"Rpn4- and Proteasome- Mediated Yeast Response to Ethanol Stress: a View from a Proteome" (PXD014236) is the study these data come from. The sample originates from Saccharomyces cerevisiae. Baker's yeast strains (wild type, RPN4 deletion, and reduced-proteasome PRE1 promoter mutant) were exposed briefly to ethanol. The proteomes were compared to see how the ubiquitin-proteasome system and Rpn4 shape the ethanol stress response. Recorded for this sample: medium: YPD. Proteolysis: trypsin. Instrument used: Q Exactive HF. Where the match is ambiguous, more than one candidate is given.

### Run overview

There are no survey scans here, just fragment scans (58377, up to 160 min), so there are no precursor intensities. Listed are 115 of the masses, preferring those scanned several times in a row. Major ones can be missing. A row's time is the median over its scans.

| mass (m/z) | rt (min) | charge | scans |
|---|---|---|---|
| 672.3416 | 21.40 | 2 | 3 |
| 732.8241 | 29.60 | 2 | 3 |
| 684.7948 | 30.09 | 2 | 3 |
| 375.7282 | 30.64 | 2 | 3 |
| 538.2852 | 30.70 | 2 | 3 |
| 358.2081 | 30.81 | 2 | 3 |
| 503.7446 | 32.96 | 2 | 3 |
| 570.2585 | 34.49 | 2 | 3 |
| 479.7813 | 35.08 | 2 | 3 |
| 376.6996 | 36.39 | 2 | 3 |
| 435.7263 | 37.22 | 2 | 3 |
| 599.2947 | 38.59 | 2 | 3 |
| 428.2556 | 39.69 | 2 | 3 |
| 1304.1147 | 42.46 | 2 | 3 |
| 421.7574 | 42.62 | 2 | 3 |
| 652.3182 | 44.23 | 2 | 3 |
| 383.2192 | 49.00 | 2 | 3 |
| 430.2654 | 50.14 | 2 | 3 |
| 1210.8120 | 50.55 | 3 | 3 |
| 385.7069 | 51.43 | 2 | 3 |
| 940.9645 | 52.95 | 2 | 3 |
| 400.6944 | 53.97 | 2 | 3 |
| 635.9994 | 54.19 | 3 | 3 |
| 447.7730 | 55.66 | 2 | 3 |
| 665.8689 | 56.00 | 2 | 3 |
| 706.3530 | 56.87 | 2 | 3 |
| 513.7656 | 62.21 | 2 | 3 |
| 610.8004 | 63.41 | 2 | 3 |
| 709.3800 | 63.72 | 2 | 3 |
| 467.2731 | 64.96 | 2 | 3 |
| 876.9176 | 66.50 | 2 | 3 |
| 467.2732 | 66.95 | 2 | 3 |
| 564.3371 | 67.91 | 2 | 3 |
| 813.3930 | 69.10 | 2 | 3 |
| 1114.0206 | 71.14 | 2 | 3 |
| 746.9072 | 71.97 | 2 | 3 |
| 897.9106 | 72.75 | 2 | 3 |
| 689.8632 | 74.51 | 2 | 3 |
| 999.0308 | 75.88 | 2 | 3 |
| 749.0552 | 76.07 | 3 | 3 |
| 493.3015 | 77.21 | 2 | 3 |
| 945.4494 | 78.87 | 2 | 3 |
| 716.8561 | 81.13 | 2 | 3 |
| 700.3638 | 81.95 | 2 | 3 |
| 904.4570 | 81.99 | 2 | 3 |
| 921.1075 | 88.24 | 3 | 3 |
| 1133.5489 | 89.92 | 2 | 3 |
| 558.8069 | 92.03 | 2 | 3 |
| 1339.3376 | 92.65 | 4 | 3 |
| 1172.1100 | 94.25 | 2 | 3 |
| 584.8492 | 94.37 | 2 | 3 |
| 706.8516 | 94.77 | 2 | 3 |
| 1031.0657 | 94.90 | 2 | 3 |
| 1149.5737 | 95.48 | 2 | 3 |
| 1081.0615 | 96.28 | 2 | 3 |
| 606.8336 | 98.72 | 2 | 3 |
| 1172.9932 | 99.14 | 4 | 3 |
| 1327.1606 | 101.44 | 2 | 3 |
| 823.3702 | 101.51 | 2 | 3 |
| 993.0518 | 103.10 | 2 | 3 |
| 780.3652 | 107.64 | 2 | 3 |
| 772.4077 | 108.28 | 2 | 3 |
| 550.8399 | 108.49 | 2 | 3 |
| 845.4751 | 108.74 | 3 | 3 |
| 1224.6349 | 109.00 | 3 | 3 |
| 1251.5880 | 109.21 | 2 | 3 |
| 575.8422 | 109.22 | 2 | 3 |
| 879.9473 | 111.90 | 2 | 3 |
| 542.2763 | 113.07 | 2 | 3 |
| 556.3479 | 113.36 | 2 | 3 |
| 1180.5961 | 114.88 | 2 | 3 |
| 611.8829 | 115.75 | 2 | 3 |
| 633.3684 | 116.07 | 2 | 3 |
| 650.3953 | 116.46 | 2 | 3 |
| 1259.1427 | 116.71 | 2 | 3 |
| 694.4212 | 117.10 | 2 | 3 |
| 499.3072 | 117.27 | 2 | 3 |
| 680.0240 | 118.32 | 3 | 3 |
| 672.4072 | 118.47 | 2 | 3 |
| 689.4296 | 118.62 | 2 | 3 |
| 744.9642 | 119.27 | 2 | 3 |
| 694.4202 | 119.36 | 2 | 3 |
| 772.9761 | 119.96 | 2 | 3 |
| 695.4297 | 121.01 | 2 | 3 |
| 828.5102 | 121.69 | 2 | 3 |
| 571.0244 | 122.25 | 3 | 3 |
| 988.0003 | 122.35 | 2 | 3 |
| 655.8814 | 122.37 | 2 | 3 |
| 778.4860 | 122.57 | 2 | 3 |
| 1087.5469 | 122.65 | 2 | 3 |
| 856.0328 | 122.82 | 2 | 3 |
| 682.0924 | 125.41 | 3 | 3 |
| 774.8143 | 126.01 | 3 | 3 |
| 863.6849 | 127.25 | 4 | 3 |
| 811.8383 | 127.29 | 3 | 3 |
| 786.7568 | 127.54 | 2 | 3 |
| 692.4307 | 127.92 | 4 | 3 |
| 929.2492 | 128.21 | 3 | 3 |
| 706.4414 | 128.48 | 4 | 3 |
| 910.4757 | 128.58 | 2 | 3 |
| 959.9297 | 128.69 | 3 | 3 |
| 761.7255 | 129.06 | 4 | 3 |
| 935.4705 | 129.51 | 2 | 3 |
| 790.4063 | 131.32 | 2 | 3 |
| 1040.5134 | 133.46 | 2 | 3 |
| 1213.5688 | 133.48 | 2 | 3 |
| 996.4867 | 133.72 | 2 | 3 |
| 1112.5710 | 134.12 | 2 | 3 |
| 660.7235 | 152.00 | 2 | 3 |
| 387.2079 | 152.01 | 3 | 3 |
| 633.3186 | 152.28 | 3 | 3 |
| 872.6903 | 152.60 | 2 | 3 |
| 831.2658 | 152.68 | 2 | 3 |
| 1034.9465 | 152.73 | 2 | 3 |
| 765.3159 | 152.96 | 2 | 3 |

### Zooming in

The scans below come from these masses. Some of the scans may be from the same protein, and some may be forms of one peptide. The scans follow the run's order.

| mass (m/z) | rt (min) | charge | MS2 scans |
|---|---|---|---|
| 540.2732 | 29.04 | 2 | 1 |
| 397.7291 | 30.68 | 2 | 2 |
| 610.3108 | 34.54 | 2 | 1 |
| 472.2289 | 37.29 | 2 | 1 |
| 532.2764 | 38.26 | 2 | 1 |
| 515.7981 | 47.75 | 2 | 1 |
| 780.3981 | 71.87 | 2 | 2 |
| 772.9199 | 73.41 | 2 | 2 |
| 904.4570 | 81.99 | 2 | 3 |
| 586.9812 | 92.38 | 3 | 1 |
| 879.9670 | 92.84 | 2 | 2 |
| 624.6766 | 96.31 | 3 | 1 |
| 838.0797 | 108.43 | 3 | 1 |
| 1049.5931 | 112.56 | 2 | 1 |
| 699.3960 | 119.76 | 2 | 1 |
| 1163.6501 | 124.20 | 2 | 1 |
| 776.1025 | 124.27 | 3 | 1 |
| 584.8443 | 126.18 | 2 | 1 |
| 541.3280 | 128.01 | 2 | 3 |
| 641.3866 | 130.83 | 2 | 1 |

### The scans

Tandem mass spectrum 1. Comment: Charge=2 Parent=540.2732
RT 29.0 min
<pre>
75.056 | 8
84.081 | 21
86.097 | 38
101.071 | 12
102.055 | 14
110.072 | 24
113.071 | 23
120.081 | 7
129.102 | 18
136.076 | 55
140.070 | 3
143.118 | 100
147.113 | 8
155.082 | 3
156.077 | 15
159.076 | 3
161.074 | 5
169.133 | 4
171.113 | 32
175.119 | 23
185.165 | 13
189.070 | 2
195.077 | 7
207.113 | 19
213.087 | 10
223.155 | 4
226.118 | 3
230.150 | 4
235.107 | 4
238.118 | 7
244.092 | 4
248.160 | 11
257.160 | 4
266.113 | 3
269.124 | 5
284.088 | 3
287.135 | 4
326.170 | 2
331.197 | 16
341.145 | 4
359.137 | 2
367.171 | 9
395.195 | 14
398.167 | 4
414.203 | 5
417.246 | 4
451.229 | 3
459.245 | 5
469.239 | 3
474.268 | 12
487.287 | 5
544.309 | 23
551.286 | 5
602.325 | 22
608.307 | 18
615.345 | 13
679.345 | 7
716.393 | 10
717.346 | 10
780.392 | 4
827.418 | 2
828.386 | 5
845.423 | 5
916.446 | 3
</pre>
Top candidate: GIETAGGVM[+15.9949]TK
Estimated probability: 99%
Runners-up: none close
Source protein: Heat shock protein SSA1 (SSA1, P10591) (or a close relative)
Peak assignments: 147.113 y1+, 248.160 y2+, 395.195 y3+, 551.286 y5+, 608.307 y6+, 679.345 y7+, 780.392 y8+, 171.113 b2+, 129.102 y1-H2O+, 230.150 y2-H2O+, 331.197 y3-CH4SO+, 487.287 y5-CH4SO+, 544.309 y6-CH4SO+, 615.345 y7-CH4SO+, 716.393 y8-CH4SO+, 143.118 a2+, 287.135 internal-TAGG, 84.081 imm(K-NH3), 86.097 imm(L/I), 102.055 imm(E)

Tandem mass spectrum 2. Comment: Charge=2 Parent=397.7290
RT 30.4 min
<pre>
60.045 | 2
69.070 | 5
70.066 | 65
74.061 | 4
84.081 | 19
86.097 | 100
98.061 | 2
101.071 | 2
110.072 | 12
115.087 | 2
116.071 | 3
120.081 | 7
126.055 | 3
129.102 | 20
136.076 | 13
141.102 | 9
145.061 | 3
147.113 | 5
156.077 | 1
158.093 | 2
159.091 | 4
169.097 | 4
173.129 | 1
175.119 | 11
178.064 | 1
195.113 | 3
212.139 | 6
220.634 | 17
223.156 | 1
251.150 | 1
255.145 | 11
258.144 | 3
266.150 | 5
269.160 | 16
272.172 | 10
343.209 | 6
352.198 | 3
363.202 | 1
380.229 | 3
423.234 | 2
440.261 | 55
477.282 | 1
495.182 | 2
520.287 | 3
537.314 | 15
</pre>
Top candidate: SGIPPAPR
Estimated probability: 99%
Runners-up: none close
Source protein: Heat shock protein SSA1 (SSA1, P10591) (or a close relative)
Peak assignments: 175.119 y1+, 272.172 y2+, 343.209 y3+, 440.261 y4+, 220.634 y4++, 537.314 y5+, 269.160 y5++, 145.061 b2+, 258.144 b3+, 158.093 y1-NH3+, 255.145 y2-NH3+, 423.234 y4-NH3+, 520.287 y5-NH3+, 60.045 a1+, 141.102 internal-PA-CO, 169.097 internal-PA, 195.113 internal-PP, 266.150 internal-PPA, 363.202 internal-PPAP, 70.066 imm(P), 86.097 imm(L/I)

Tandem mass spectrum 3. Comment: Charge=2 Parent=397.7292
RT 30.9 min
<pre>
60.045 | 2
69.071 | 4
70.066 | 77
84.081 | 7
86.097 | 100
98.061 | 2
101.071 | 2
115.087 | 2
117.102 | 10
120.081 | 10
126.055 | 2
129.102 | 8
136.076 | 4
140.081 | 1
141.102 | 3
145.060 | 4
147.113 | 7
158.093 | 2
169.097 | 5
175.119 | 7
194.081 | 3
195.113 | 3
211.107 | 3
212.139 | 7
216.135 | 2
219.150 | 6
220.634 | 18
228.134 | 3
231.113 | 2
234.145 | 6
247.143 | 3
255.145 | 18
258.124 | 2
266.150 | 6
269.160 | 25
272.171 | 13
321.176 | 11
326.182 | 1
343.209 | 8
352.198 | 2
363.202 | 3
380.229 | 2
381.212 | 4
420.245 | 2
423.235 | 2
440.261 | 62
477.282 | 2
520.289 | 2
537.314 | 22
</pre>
The same precursor as scan 2. Shared peaks include scan 2's b2+, y1+, y2+, y3+, y4+, y4++, y5+ and y5++.
Top candidate: SGIPPAPR
Estimated probability: 99%
Runners-up: none close
Source protein: Heat shock protein SSA1 (SSA1, P10591) (or a close relative)
Peak assignments: 175.119 y1+, 272.171 y2+, 343.209 y3+, 440.261 y4+, 220.634 y4++, 537.314 y5+, 269.160 y5++, 145.060 b2+, 158.093 y1-NH3+, 255.145 y2-NH3+, 326.182 y3-NH3+, 423.235 y4-NH3+, 520.289 y5-NH3+, 60.045 a1+, 141.102 internal-PA-CO, 169.097 internal-PA, 195.113 internal-PP, 266.150 internal-PPA, 363.202 internal-PPAP, 70.066 imm(P), 86.097 imm(L/I)

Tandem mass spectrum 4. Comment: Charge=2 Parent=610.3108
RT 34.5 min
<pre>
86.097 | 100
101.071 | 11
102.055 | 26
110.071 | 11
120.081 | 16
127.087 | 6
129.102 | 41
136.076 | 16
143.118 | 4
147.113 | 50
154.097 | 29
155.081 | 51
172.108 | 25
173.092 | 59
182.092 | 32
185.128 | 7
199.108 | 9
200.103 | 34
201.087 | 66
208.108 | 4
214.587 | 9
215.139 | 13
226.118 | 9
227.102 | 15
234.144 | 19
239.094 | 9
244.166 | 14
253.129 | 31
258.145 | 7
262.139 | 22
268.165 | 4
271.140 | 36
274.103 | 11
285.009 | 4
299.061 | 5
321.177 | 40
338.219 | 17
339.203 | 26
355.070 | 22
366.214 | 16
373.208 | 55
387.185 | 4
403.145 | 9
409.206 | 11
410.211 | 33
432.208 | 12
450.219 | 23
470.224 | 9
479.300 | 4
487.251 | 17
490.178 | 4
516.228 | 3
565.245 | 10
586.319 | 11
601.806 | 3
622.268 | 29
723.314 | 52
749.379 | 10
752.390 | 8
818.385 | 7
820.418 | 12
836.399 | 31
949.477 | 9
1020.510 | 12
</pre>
Top candidate: QAAILTGDESSK
Estimated probability: 99%
Runners-up: none close
Source protein: Heat shock protein SSA1 (SSA1, P10591) (or a close relative)
Peak assignments: 147.113 y1+, 234.144 y2+, 321.177 y3+, 450.219 y4+, 565.245 y5+, 622.268 y6+, 723.314 y7+, 836.399 y8+, 949.477 y9+, 1020.510 y10+, 200.103 b2+, 271.140 b3+, 129.102 y1-H2O+, 432.208 y4-H2O+, 818.385 y8-H2O+, 182.092 b2-H2O+, 253.129 b3-H2O+, 366.214 b4-H2O+, 479.300 b5-H2O+, 752.390 b8-H2O+, 101.071 a1+, 172.108 a2+, 185.128 internal-AI, 215.139 internal-LT, 274.103 internal-TGD, 387.185 internal-LTGD, 403.145 internal-TGDE, 86.097 imm(L/I), 102.055 imm(E)

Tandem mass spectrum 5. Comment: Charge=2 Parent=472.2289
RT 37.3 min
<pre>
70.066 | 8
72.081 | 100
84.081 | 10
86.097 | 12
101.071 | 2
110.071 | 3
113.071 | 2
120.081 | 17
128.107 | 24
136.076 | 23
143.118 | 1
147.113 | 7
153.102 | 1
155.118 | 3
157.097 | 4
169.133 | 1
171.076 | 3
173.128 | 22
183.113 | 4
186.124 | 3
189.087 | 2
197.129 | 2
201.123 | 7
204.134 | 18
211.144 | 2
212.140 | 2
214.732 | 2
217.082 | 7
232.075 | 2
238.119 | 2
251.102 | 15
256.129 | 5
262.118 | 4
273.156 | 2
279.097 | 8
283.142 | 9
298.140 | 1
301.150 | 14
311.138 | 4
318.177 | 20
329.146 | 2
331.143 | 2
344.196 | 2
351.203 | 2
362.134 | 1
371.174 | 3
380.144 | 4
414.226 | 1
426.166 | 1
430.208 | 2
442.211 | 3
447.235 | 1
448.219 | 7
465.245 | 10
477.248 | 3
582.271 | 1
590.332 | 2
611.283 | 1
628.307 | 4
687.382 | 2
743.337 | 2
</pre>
Top candidate: VTDYFNGK
Estimated probability: 99%
Runners-up: none close
Source protein: Heat shock protein SSA1 (SSA1, P10591) (or a close relative)
Peak assignments: 147.113 y1+, 204.134 y2+, 318.177 y3+, 465.245 y4+, 628.307 y5+, 743.337 y6+, 201.123 b2+, 186.124 y2-H2O+, 301.150 y3-NH3+, 447.235 y4-H2O+, 448.219 y4-NH3+, 611.283 y5-NH3+, 183.113 b2-H2O+, 298.140 b3-H2O+, 173.128 a2+, 189.087 internal-TD-CO, 217.082 internal-TD, 251.102 internal-DY-CO, 262.118 internal-FN, 279.097 internal-DY, 283.142 internal-YF-CO, 311.138 internal-YF, 362.134 internal-TDY-H2O, 380.144 internal-TDY, 426.166 internal-DYF, 72.081 imm(V), 84.081 imm(K-NH3), 120.081 imm(F), 136.076 imm(Y)

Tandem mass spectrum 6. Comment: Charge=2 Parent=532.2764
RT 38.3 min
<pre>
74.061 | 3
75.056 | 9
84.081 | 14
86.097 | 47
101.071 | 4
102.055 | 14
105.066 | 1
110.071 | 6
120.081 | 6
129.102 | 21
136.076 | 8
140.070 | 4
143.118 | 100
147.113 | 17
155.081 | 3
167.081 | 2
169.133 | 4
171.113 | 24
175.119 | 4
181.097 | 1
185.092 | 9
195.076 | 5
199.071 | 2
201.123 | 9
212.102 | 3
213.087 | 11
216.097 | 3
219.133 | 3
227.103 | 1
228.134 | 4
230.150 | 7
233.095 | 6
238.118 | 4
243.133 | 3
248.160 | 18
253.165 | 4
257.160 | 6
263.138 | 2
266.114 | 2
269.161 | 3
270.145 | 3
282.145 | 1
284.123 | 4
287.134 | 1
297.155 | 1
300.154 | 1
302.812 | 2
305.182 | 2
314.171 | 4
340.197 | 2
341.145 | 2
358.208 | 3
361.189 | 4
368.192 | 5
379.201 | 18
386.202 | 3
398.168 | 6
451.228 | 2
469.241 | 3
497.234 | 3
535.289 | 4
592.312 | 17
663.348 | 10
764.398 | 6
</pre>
Relative to scan 1, this peptide measures about 15.99 Da lighter. Recurring here: that scan's b2+, y1+ and y2+. Shifted by that mass: scan 1's y3+ to 379.201, y5+ to 535.289, y6+ to 592.312, y7+ to 663.348, y8+ to 764.398.
Top candidate: GIETAGGVMTK
Estimated probability: 99%
Runners-up: none close
Source protein: Heat shock protein SSA1 (SSA1, P10591) (or a close relative)
Peak assignments: 147.113 y1+, 248.160 y2+, 379.201 y3+, 535.289 y5+, 592.312 y6+, 663.348 y7+, 764.398 y8+, 171.113 b2+, 300.154 b3+, 129.102 y1-H2O+, 230.150 y2-H2O+, 361.189 y3-H2O+, 282.145 b3-H2O+, 143.118 a2+, 233.095 internal-MT, 243.133 internal-IE, 287.134 internal-TAGG, 74.061 imm(T), 84.081 imm(K-NH3), 86.097 imm(L/I), 102.055 imm(E)

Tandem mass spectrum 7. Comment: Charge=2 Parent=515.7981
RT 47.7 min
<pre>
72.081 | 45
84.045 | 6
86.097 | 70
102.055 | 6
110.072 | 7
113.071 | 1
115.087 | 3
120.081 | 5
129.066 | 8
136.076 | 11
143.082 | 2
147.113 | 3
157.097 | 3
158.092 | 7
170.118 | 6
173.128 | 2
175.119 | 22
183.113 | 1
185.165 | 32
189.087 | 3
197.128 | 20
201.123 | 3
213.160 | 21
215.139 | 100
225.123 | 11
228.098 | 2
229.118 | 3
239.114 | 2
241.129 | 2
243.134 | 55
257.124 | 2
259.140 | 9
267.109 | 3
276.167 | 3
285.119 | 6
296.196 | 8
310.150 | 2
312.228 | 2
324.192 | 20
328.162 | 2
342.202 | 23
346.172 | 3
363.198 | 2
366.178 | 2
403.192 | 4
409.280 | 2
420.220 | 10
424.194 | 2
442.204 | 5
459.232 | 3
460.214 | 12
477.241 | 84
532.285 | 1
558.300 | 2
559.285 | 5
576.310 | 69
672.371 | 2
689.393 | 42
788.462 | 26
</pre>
Top candidate: EIVLVGGSTR
Estimated probability: 99%
Runners-up: none close
Source protein: Heat shock protein SSA1 (SSA1, P10591) (or a close relative)
Peak assignments: 175.119 y1+, 276.167 y2+, 363.198 y3+, 420.220 y4+, 477.241 y5+, 576.310 y6+, 689.393 y7+, 788.462 y8+, 243.134 b2+, 342.202 b3+, 158.092 y1-NH3+, 259.140 y2-NH3+, 346.172 y3-NH3+, 403.192 y4-NH3+, 459.232 y5-H2O+, 460.214 y5-NH3+, 558.300 y6-H2O+, 559.285 y6-NH3+, 672.371 y7-NH3+, 225.123 b2-H2O+, 324.192 b3-H2O+, 102.055 a1+, 215.139 a2+, 157.097 internal-VG, 185.165 internal-IV-CO, 189.087 internal-ST, 213.160 internal-IV, 312.228 internal-VLV, 72.081 imm(V), 84.045 imm(E-H2O), 86.097 imm(L/I)

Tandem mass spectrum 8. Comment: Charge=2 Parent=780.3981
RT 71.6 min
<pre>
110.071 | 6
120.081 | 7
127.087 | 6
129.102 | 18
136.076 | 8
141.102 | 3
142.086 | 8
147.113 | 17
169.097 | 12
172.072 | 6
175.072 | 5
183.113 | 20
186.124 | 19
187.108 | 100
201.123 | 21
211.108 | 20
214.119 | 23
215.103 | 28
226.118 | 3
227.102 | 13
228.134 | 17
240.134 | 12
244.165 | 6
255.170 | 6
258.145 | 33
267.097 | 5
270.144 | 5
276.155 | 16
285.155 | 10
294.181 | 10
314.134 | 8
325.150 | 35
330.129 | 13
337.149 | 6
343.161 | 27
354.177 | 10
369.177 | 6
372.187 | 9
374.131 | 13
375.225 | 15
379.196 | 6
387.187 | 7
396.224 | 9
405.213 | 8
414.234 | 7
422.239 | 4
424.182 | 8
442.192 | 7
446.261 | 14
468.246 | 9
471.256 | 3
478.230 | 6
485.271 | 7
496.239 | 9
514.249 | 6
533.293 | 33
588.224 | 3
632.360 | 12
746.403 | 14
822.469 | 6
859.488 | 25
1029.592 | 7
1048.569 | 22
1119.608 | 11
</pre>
Top candidate: DVDSNGILNVSAVEK
Estimated probability: 99%
Runners-up: none close
Source protein: Heat shock protein SSA1 (SSA1, P10591) (or a close relative)
Peak assignments: 147.113 y1+, 276.155 y2+, 375.225 y3+, 446.261 y4+, 533.293 y5+, 632.360 y6+, 746.403 y7+, 859.488 y8+, 1029.592 y10+, 215.103 b2+, 330.129 b3+, 588.224 b6+, 129.102 y1-H2O+, 258.145 y2-H2O+, 187.108 a2+, 285.155 internal-NGI, 372.187 internal-SNGI, 374.131 internal-DSNG, 387.187 internal-SAVE, 414.234 internal-LNVS

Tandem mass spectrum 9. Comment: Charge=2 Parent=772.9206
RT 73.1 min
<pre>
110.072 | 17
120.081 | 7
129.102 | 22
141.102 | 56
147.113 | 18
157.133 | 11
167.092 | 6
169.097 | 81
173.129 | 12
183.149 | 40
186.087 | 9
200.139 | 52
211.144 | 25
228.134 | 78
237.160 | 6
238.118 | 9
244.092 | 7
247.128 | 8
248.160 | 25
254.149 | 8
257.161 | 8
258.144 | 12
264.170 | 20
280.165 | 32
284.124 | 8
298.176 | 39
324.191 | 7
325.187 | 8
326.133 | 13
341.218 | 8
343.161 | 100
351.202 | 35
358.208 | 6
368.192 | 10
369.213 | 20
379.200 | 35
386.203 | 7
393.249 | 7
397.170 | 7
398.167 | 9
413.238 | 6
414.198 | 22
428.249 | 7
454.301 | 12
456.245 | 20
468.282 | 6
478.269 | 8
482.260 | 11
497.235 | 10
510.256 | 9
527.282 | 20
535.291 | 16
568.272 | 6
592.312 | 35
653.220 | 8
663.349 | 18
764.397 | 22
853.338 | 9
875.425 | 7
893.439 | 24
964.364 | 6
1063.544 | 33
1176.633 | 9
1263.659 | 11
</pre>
Against scan 6, the neutral mass is about 481.29 Da heavier. Recurring here: scan 6's y1+, y2+, y3+, y5+, y6+, y7+ and y8+.
Top candidate: APLSLGIETAGGVMTK
Estimated probability: 99%
Runners-up: none close
Source protein: Heat shock protein SSA1 (SSA1, P10591) (or a close relative)
Peak assignments: 147.113 y1+, 248.160 y2+, 379.200 y3+, 478.269 y4+, 535.291 y5+, 592.312 y6+, 663.349 y7+, 764.397 y8+, 893.439 y9+, 1063.544 y11+, 1176.633 y12+, 1263.659 y13+, 169.097 b2+, 369.213 b4+, 129.102 y1-H2O+, 875.425 y9-H2O+, 264.170 b3-H2O+, 351.202 b4-H2O+, 141.102 a2+, 341.218 a4+, 186.087 internal-AGG, 258.144 internal-SLG, 280.165 internal-PLS-H2O, 298.176 internal-PLS, 413.238 internal-LGIE, 468.282 internal-PLSLG

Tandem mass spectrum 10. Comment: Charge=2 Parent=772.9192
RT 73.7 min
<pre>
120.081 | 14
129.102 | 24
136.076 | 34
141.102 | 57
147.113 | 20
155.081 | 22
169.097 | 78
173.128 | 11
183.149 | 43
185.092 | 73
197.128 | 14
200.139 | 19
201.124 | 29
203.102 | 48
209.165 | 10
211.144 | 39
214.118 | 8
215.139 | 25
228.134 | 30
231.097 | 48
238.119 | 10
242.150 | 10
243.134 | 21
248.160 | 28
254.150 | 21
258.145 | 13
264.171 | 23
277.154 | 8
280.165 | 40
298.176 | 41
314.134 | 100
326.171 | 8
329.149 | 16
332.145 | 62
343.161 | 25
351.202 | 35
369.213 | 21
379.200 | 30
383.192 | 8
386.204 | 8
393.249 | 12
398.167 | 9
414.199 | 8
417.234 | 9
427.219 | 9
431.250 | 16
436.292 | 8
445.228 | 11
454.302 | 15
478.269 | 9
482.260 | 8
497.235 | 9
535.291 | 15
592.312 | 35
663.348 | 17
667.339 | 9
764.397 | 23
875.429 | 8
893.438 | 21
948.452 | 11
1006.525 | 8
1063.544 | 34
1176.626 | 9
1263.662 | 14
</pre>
The same precursor as scan 9. Shared peaks include that scan's y5+, y6+, y7+, y8+, y9+, y11+, y12+ and y13+.
Top candidate: APLSLGIETAGGVMTK
Estimated probability: 99%
Runners-up: none close
Source protein: Heat shock protein SSA1 (SSA1, P10591) (or a close relative)
Peak assignments: 147.113 y1+, 248.160 y2+, 379.200 y3+, 478.269 y4+, 535.291 y5+, 592.312 y6+, 663.348 y7+, 764.397 y8+, 893.438 y9+, 1006.525 y10+, 1063.544 y11+, 1176.626 y12+, 1263.662 y13+, 169.097 b2+, 369.213 b4+, 129.102 y1-H2O+, 875.429 y9-H2O+, 264.171 b3-H2O+, 351.202 b4-H2O+, 141.102 a2+, 214.118 internal-GGV, 258.145 internal-SLG, 280.165 internal-PLS-H2O, 298.176 internal-PLS

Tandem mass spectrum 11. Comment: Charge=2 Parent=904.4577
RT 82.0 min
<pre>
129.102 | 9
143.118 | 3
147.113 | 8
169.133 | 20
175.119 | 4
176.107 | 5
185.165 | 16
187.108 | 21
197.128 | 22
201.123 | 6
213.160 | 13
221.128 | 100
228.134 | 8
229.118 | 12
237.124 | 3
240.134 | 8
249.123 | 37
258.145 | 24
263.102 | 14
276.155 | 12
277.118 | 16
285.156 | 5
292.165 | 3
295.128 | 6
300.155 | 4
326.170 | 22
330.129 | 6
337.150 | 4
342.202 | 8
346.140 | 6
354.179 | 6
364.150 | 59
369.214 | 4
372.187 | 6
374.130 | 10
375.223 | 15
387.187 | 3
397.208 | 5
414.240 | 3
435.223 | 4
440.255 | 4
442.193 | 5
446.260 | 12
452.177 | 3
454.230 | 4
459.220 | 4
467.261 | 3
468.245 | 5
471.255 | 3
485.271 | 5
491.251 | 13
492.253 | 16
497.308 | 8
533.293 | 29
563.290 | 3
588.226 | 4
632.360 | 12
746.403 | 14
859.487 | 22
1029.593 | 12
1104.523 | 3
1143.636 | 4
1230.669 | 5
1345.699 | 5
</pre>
Relative to scan 8, this peptide measures about 248.12 Da heavier. The peaks in common include scan 8's y2+, y3+, y4+, y5+, y6+, y7+, y8+ and y10+.
Top candidate: TFDVDSNGILNVSAVEK
Estimated probability: 99%
Runners-up: none close
Source protein: Heat shock protein SSA1 (SSA1, P10591) (or a close relative)
Peak assignments: 147.113 y1+, 276.155 y2+, 375.223 y3+, 446.260 y4+, 533.293 y5+, 632.360 y6+, 746.403 y7+, 859.487 y8+, 1029.593 y10+, 1143.636 y11+, 1230.669 y12+, 1345.699 y13+, 249.123 b2+, 364.150 b3+, 129.102 y1-H2O+, 258.145 y2-H2O+, 346.140 b3-H2O+, 221.128 a2+, 187.108 internal-VS, 201.123 internal-VE-CO, 228.134 internal-LN, 229.118 internal-VE, 263.102 internal-FD, 285.156 internal-NGI, 300.155 internal-AVE, 330.129 internal-DVD, 372.187 internal-SNGI, 374.130 internal-DSNG, 387.187 internal-SAVE

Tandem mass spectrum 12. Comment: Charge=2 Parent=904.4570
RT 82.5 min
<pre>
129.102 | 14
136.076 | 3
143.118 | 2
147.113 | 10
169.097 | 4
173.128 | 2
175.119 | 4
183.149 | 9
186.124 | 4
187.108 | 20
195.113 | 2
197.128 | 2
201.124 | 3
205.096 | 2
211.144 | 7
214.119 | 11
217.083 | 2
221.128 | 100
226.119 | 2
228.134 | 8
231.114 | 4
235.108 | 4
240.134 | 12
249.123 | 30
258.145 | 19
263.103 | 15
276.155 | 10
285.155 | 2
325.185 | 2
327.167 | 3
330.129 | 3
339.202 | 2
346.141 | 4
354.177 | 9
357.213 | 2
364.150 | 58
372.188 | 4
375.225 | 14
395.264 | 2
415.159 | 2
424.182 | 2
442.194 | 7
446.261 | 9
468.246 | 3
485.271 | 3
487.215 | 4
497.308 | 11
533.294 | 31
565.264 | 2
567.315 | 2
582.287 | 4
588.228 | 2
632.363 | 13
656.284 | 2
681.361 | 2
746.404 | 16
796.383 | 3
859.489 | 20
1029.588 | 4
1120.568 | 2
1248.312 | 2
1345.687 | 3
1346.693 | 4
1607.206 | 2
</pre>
Same precursor as scan 11. Recurring here: scan 11's y3+, y4+, y5+, y6+, y7+, y8+, y10+ and y13+.
Top candidate: TFDVDSNGILNVSAVEK
Estimated probability: 99%
Runners-up: none close
Source protein: Heat shock protein SSA1 (SSA1, P10591) (or a close relative)
Peak assignments: 147.113 y1+, 276.155 y2+, 375.225 y3+, 446.261 y4+, 533.294 y5+, 632.363 y6+, 746.404 y7+, 859.489 y8+, 1029.588 y10+, 1345.687 y13+, 249.123 b2+, 364.150 b3+, 129.102 y1-H2O+, 258.145 y2-H2O+, 357.213 y3-H2O+, 231.114 b2-H2O+, 346.141 b3-H2O+, 221.128 a2+, 169.097 internal-VS-H2O, 186.124 internal-NV-CO, 187.108 internal-VS, 214.119 internal-NV, 228.134 internal-LN, 235.108 internal-FD-CO, 263.103 internal-FD, 285.155 internal-NGI, 330.129 internal-DVD, 372.188 internal-SNGI, 1346.693 y13+ 13C

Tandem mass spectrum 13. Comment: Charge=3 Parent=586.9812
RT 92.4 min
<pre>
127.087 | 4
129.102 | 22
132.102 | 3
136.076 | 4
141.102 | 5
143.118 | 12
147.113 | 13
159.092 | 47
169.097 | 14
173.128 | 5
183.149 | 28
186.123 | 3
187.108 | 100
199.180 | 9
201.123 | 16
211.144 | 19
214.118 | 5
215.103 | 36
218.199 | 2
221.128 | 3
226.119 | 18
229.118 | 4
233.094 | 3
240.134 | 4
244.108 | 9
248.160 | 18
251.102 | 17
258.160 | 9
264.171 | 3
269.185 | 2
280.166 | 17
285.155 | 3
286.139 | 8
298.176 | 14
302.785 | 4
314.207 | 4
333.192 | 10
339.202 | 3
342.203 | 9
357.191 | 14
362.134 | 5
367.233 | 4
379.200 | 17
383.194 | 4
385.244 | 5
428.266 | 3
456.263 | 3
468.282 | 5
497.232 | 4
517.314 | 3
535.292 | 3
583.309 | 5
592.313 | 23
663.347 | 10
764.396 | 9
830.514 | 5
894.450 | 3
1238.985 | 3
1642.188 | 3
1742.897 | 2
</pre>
Against scan 9, the neutral mass is about 214.10 Da heavier. Recurring here: scan 9's y1+, y2+, y3+, y5+, y6+, y7+ and y8+. Moved by the same mass: scan 9's b2+ to 383.194 (b4+ here), b4+ to 583.309 (b6+ here).
Top candidate: DVAPLSLGIETAGGVMTK
Estimated probability: 99%
Runners-up: none close
Source protein: Heat shock protein SSA1 (SSA1, P10591) (or a close relative)
Peak assignments: 147.113 y1+, 248.160 y2+, 379.200 y3+, 535.292 y5+, 592.313 y6+, 663.347 y7+, 764.396 y8+, 215.103 b2+, 286.139 b3+, 383.194 b4+, 583.309 b6+, 129.102 y1-H2O+, 187.108 a2+, 214.118 internal-GGV, 280.166 internal-PLS-H2O, 285.155 internal-AGGV, 298.176 internal-PLS, 314.207 internal-LSL, 468.282 internal-PLSLG

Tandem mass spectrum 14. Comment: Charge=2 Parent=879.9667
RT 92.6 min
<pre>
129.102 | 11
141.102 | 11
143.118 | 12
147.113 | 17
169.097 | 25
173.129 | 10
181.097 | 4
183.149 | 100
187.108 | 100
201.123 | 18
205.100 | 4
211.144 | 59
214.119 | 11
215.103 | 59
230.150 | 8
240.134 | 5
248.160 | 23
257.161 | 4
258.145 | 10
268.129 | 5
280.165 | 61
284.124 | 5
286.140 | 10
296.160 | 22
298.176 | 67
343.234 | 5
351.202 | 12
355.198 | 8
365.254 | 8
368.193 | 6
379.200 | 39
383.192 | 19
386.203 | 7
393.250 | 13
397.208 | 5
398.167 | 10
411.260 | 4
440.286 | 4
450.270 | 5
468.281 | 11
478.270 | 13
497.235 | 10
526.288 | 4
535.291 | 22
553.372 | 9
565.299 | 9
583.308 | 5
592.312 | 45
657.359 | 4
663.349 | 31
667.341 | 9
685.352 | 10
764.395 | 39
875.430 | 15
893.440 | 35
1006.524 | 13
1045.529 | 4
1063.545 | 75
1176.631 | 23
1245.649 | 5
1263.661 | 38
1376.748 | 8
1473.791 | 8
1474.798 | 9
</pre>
Same neutral mass as scan 13, in a different charge state and at about the same time. Shared peaks include that scan's b6+, y1+, y2+, y3+, y5+, y6+, y7+ and y8+.
Top candidate: DVAPLSLGIETAGGVMTK
Estimated probability: 99%
Runners-up: none close
Source protein: Heat shock protein SSA1 (SSA1, P10591) (or a close relative)
Peak assignments: 147.113 y1+, 248.160 y2+, 379.200 y3+, 478.270 y4+, 535.291 y5+, 592.312 y6+, 663.349 y7+, 764.395 y8+, 893.440 y9+, 1006.524 y10+, 1063.545 y11+, 1176.631 y12+, 1263.661 y13+, 1376.748 y14+, 1473.791 y15+, 215.103 b2+, 286.140 b3+, 383.192 b4+, 583.308 b6+, 129.102 y1-H2O+, 230.150 y2-H2O+, 875.430 y9-H2O+, 1045.529 y11-H2O+, 1245.649 y13-H2O+, 268.129 b3-H2O+, 565.299 b6-H2O+, 187.108 a2+, 258.145 a3+, 355.198 a4+, 141.102 internal-AP-CO, 169.097 internal-AP, 173.129 internal-LS-CO, 183.149 internal-PL-CO, 201.123 internal-LS, 211.144 internal-PL, 214.119 internal-GGV, 280.165 internal-PLS-H2O, 298.176 internal-PLS, 411.260 internal-PLSL, 468.281 internal-PLSLG, 1474.798 y15+ 13C

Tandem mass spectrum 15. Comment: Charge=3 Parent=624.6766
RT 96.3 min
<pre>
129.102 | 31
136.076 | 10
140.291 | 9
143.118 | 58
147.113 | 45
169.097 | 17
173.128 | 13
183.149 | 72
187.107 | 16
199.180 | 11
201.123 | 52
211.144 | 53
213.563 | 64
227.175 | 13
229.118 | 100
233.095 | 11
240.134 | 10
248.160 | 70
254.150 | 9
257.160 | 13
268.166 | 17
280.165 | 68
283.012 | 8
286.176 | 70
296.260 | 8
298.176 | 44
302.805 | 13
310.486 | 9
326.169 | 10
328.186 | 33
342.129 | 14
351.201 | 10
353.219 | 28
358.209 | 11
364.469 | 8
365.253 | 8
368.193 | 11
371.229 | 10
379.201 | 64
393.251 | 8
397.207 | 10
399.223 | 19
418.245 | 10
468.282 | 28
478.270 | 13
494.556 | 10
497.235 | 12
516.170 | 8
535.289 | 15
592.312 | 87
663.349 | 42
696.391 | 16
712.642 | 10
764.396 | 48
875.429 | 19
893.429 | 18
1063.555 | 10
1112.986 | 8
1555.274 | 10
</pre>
Relative to scan 13, the neutral mass is about 113.09 Da heavier. Recurring here: scan 13's y1+, y2+, y3+, y5+, y6+, y7+ and y8+. Shifted by that mass: that scan's b2+ to 328.186 (b3+ here), b3+ to 399.223 (b4+ here), b6+ to 696.391 (b7+ here).
Top candidate: LDVAPLSLGIETAGGVMTK
Estimated probability: 99%
Runners-up: none close
Source protein: Heat shock protein SSA1 (SSA1, P10591) (or a close relative)
Peak assignments: 147.113 y1+, 248.160 y2+, 379.201 y3+, 478.270 y4+, 535.289 y5+, 592.312 y6+, 663.349 y7+, 764.396 y8+, 229.118 b2+, 328.186 b3+, 399.223 b4+, 696.391 b7+, 129.102 y1-H2O+, 875.429 y9-H2O+, 201.123 a2+, 371.229 a4+, 169.097 internal-AP, 183.149 internal-PL-CO, 211.144 internal-PL, 233.095 internal-MT, 268.166 internal-VAP, 280.165 internal-PLS-H2O, 298.176 internal-PLS, 468.282 internal-PLSLG

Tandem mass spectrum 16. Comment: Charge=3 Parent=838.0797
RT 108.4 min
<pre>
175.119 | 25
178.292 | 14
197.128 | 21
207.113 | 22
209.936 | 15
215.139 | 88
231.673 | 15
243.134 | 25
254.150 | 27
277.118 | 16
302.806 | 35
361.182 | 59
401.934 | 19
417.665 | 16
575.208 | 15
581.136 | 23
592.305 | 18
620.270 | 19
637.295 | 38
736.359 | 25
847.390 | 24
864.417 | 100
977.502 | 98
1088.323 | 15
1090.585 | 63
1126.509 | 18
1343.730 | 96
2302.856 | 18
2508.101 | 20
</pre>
Top candidate: EIFSTYADNQPGVLIQVFEGER
Estimated probability: 90%
Runners-up: none close
Source protein: Heat shock protein SSA1 (SSA1, P10591)
Peak assignments: 175.119 y1+, 361.182 y3+, 637.295 y5+, 736.359 y6+, 864.417 y7+, 977.502 y8+, 1090.585 y9+, 1343.730 y12+, 243.134 b2+, 620.270 y5-NH3+, 847.390 y7-NH3+, 215.139 a2+, 254.150 internal-PGV, 277.118 internal-FE

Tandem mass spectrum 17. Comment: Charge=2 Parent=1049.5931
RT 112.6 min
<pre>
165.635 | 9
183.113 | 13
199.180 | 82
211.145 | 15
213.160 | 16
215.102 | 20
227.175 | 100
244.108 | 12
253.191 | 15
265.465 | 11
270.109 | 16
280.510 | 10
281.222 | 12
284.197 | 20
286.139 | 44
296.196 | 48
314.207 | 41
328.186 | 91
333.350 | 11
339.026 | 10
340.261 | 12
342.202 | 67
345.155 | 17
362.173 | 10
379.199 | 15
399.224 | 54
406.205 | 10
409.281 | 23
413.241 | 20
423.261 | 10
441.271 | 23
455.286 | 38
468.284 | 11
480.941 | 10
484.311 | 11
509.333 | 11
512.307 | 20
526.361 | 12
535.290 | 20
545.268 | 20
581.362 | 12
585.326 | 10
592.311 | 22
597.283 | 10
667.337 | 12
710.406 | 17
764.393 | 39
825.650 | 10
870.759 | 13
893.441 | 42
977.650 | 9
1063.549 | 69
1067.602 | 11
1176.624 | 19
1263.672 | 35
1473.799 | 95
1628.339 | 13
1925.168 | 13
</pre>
Against scan 15, this peptide measures about 226.16 Da heavier. The peaks in common include scan 15's y3+, y5+, y6+ and y8+. Moved by the same mass: that scan's b2+ to 455.286 (b4+ here).
Top candidate: LLLDVAPLSLGIETAGGVMTK
Estimated probability: 99%
Runners-up: none close
Source protein: Heat shock protein SSA1 (SSA1, P10591) (or a close relative)
Peak assignments: 379.199 y3+, 535.290 y5+, 592.311 y6+, 764.393 y8+, 893.441 y9+, 1063.549 y11+, 1176.624 y12+, 1263.672 y13+, 1473.799 y15+, 227.175 b2+, 340.261 b3+, 455.286 b4+, 362.173 y3-NH3+, 199.180 a2+, 211.145 internal-PL, 215.102 internal-DV, 284.197 internal-LGI, 286.139 internal-DVA, 296.196 internal-LSL-H2O, 314.207 internal-LSL, 328.186 internal-LDV, 342.202 internal-LLD, 399.224 internal-LDVA, 413.241 internal-LGIE, 441.271 internal-LLDV, 468.284 internal-PLSLG, 581.362 internal-PLSLGI

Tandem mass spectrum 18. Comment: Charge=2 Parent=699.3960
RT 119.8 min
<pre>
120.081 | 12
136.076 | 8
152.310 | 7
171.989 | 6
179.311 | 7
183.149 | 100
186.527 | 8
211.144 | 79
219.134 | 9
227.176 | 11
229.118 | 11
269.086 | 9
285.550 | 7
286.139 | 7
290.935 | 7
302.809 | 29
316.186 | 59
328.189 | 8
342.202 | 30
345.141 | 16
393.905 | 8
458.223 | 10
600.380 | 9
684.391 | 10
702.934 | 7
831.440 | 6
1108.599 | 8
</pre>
Top candidate: TQDLLLLDVAPLS
Estimated probability: 90%
Runners-up: none close
Source protein: Heat shock protein SSA1 (SSA1, P10591) (or a close relative)
Peak assignments: 219.134 y2+, 316.186 y3+, 345.141 b3+, 458.223 b4+, 684.391 b6+, 286.139 internal-DVA, 342.202 internal-DLL

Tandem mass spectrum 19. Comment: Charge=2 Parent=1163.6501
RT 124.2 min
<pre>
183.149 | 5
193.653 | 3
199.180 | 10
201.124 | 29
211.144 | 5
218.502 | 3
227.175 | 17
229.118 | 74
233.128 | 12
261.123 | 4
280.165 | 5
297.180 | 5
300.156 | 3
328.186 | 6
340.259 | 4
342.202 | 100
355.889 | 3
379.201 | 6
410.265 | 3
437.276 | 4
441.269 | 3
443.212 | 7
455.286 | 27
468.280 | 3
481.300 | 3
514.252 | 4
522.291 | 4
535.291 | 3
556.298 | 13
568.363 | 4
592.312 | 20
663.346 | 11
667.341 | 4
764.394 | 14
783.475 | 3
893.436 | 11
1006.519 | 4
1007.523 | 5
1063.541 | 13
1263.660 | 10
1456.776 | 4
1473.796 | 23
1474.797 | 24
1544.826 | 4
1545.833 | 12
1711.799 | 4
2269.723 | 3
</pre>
Relative to scan 17, the neutral mass is about 228.11 Da heavier. Recurring here: scan 17's y3+, y5+, y6+, y8+, y9+, y11+, y13+ and y15+. Moved by the same mass: that scan's b2+ to 455.286 (b4+ here), b3+ to 568.363 (b5+ here).
Top candidate: DLLLLDVAPLSLGIETAGGVMTK
Estimated probability: 99%
Runners-up: none close
Source protein: Heat shock protein SSA1 (SSA1, P10591) (or a close relative)
Peak assignments: 379.201 y3+, 535.291 y5+, 592.312 y6+, 663.346 y7+, 764.394 y8+, 893.436 y9+, 1006.519 y10+, 1063.541 y11+, 1263.660 y13+, 1473.796 y15+, 1544.826 y16+, 229.118 b2+, 342.202 b3+, 455.286 b4+, 568.363 b5+, 1456.776 y15-NH3+, 437.276 b4-H2O+, 201.124 a2+, 183.149 internal-PL-CO, 199.180 internal-LL-CO, 211.144 internal-PL, 227.175 internal-LL, 300.156 internal-GIE, 328.186 internal-LDV, 340.259 internal-LLL, 441.269 internal-LLDV, 468.280 internal-PLSLG, 1474.797 y15+ 13C

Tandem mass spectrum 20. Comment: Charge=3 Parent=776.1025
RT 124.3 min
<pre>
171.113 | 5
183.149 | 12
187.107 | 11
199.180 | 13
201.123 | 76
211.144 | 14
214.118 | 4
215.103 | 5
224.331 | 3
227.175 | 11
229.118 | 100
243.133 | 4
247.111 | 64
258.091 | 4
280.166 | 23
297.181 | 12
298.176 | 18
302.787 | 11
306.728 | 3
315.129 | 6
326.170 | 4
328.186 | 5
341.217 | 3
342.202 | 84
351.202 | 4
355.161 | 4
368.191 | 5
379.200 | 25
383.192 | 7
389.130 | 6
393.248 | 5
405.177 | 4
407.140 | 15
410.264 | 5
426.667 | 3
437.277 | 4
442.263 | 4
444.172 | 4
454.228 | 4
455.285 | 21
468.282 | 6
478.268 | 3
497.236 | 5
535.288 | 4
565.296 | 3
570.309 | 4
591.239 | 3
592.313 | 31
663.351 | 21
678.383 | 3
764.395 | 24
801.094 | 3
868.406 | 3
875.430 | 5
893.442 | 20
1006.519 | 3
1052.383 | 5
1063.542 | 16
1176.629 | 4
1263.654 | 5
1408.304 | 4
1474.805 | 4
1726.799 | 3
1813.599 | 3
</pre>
The same neutral mass as scan 19, in a different charge state and at about the same time. Recurring here: scan 19's y5+, y6+, y7+, y8+, y9+, y10+, y11+ and y13+.
Top candidate: DLLLLDVAPLSLGIETAGGVMTK
Estimated probability: 99%
Runners-up: none close
Source protein: Heat shock protein SSA1 (SSA1, P10591) (or a close relative)
Peak assignments: 379.200 y3+, 478.268 y4+, 535.288 y5+, 592.313 y6+, 663.351 y7+, 764.395 y8+, 893.442 y9+, 1006.519 y10+, 1063.542 y11+, 1176.629 y12+, 1263.654 y13+, 229.118 b2+, 342.202 b3+, 455.285 b4+, 875.430 y9-H2O+, 437.277 b4-H2O+, 201.123 a2+, 171.113 internal-VA, 183.149 internal-PL-CO, 187.107 internal-DV-CO, 199.180 internal-LL-CO, 211.144 internal-PL, 214.118 internal-GGV, 215.103 internal-DV, 227.175 internal-LL, 243.133 internal-IE, 280.166 internal-PLS-H2O, 298.176 internal-PLS, 328.186 internal-LDV, 383.192 internal-DVAP, 468.282 internal-PLSLG

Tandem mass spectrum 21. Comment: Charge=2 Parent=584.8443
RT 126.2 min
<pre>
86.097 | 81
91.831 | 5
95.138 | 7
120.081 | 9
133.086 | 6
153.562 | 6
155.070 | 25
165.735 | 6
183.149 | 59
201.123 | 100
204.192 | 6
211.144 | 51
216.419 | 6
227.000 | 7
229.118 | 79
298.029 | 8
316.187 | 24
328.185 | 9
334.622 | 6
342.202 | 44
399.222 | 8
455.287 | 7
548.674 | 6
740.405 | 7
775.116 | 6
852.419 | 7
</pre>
Relative to scan 18, the neutral mass is about 229.10 Da lighter. Shared peaks include scan 18's y3+. Moved by the same mass: scan 18's b4+ to 229.118 (b2+ here), b6+ to 455.287 (b4+ here).
Top candidate: DLLLLDVAPLS
Estimated probability: 70%
Runners-up: another sequence or form - 30%
Source protein: Heat shock protein SSA1 (SSA1, P10591) (or a close relative), if the peptide is right
Peak assignments: 316.187 y3+, 229.118 b2+, 342.202 b3+, 455.287 b4+, 201.123 a2+, 183.149 internal-PL-CO, 211.144 internal-PL, 328.185 internal-LDV, 399.222 internal-LDVA, 86.097 imm(L/I)

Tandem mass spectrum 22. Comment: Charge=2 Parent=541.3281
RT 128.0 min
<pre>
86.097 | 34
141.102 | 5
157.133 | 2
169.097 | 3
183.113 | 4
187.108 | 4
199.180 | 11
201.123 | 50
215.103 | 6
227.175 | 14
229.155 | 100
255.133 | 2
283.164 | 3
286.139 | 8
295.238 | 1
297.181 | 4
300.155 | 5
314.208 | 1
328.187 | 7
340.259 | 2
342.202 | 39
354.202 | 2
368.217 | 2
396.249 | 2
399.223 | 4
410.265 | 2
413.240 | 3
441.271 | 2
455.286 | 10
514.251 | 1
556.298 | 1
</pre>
Top candidate: not identified

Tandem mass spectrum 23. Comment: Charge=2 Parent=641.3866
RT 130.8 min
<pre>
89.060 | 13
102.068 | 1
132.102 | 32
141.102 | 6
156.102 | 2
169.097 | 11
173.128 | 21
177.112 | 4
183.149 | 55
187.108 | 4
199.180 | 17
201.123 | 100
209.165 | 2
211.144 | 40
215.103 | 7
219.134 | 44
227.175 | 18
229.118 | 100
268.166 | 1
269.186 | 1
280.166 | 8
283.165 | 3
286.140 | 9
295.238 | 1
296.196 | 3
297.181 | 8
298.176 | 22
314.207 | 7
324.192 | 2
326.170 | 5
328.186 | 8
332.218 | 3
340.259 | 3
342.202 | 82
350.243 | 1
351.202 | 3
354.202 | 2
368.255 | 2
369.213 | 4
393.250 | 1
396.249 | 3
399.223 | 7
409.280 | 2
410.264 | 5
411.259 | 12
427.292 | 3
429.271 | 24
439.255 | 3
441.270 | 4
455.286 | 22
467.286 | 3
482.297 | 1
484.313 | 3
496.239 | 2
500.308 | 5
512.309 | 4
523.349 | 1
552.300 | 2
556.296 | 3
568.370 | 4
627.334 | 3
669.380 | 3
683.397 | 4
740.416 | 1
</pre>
Against scan 19, this peptide measures about 1044.53 Da lighter. Recurring here: scan 19's b2+, b3+, b4+ and b5+. Shifted by that mass: scan 19's y13+ to 219.134 (y2+ here), y15+ to 429.271 (y4+ here), y16+ to 500.308 (y5+ here).
Top candidate: DLLLLDVAPLSL
Estimated probability: 99%
Runners-up: none close
Source protein: Heat shock protein SSA1 (SSA1, P10591) (or a close relative)
Peak assignments: 132.102 y1+, 219.134 y2+, 332.218 y3+, 429.271 y4+, 500.308 y5+, 229.118 b2+, 342.202 b3+, 455.286 b4+, 568.370 b5+, 683.397 b6+, 411.259 y4-H2O+, 482.297 y5-H2O+, 324.192 b3-H2O+, 201.123 a2+, 314.207 a3+, 427.292 a4+, 141.102 internal-AP-CO, 169.097 internal-AP, 183.149 internal-PL-CO, 187.108 internal-DV-CO, 199.180 internal-LL-CO, 211.144 internal-PL, 215.103 internal-DV, 227.175 internal-LL, 268.166 internal-VAP, 280.166 internal-PLS-H2O, 286.140 internal-DVA, 298.176 internal-PLS, 328.186 internal-LDV, 340.259 internal-LLL, 369.213 internal-APLS, 399.223 internal-LDVA, 441.270 internal-LLDV

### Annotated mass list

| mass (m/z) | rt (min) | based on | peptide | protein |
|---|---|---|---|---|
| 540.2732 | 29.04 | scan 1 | GIETAGGVM[+15.9949]TK | SSA1 (or a close relative) |
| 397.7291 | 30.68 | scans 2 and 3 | SGIPPAPR | SSA1 (or a close relative) |
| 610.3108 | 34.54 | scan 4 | QAAILTGDESSK | SSA1 (or a close relative) |
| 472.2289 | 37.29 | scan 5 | VTDYFNGK | SSA1 (or a close relative) |
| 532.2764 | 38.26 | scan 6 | GIETAGGVMTK | SSA1 (or a close relative) |
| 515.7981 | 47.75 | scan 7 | EIVLVGGSTR | SSA1 (or a close relative) |
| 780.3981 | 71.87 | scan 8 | DVDSNGILNVSAVEK | SSA1 (or a close relative) |
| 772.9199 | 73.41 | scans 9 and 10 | APLSLGIETAGGVMTK | SSA1 (or a close relative) |
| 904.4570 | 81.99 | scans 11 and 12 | TFDVDSNGILNVSAVEK | SSA1 (or a close relative) |
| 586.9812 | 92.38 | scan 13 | DVAPLSLGIETAGGVMTK | SSA1 (or a close relative) |
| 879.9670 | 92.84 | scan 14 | DVAPLSLGIETAGGVMTK | SSA1 (or a close relative) |
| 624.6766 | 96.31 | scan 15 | LDVAPLSLGIETAGGVMTK | SSA1 (or a close relative) |
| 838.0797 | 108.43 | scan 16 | EIFSTYADNQPGVLIQVFEGER | SSA1 |
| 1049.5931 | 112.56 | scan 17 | LLLDVAPLSLGIETAGGVMTK | SSA1 (or a close relative) |
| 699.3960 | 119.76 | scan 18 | TQDLLLLDVAPLS | SSA1 (or a close relative) |
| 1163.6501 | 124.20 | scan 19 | DLLLLDVAPLSLGIETAGGVMTK | SSA1 (or a close relative) |
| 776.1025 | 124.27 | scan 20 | DLLLLDVAPLSLGIETAGGVMTK | SSA1 (or a close relative) |
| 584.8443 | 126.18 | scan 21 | DLLLLDVAPLS (uncertain) | SSA1 (or a close relative), if the peptide is right |
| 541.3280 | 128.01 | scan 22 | not assigned | - |
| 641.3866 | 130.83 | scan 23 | DLLLLDVAPLSL | SSA1 (or a close relative) |

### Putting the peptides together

- Scans 1, 2, 3, 4, 5, 6, 7, 8, 9, 10, 11, 12, 13, 14, 15, 16, 17, 18, 19, 20 and 23: 15 peptides of Heat shock protein SSA1 (SSA1, P10591). These scans cover residues 330-339, 347-354, 373-409, 423-444, 459-466 and 474-490 of its 642 residues. 14 of the peptides could also come from a close relative. Scan 21 may belong here too.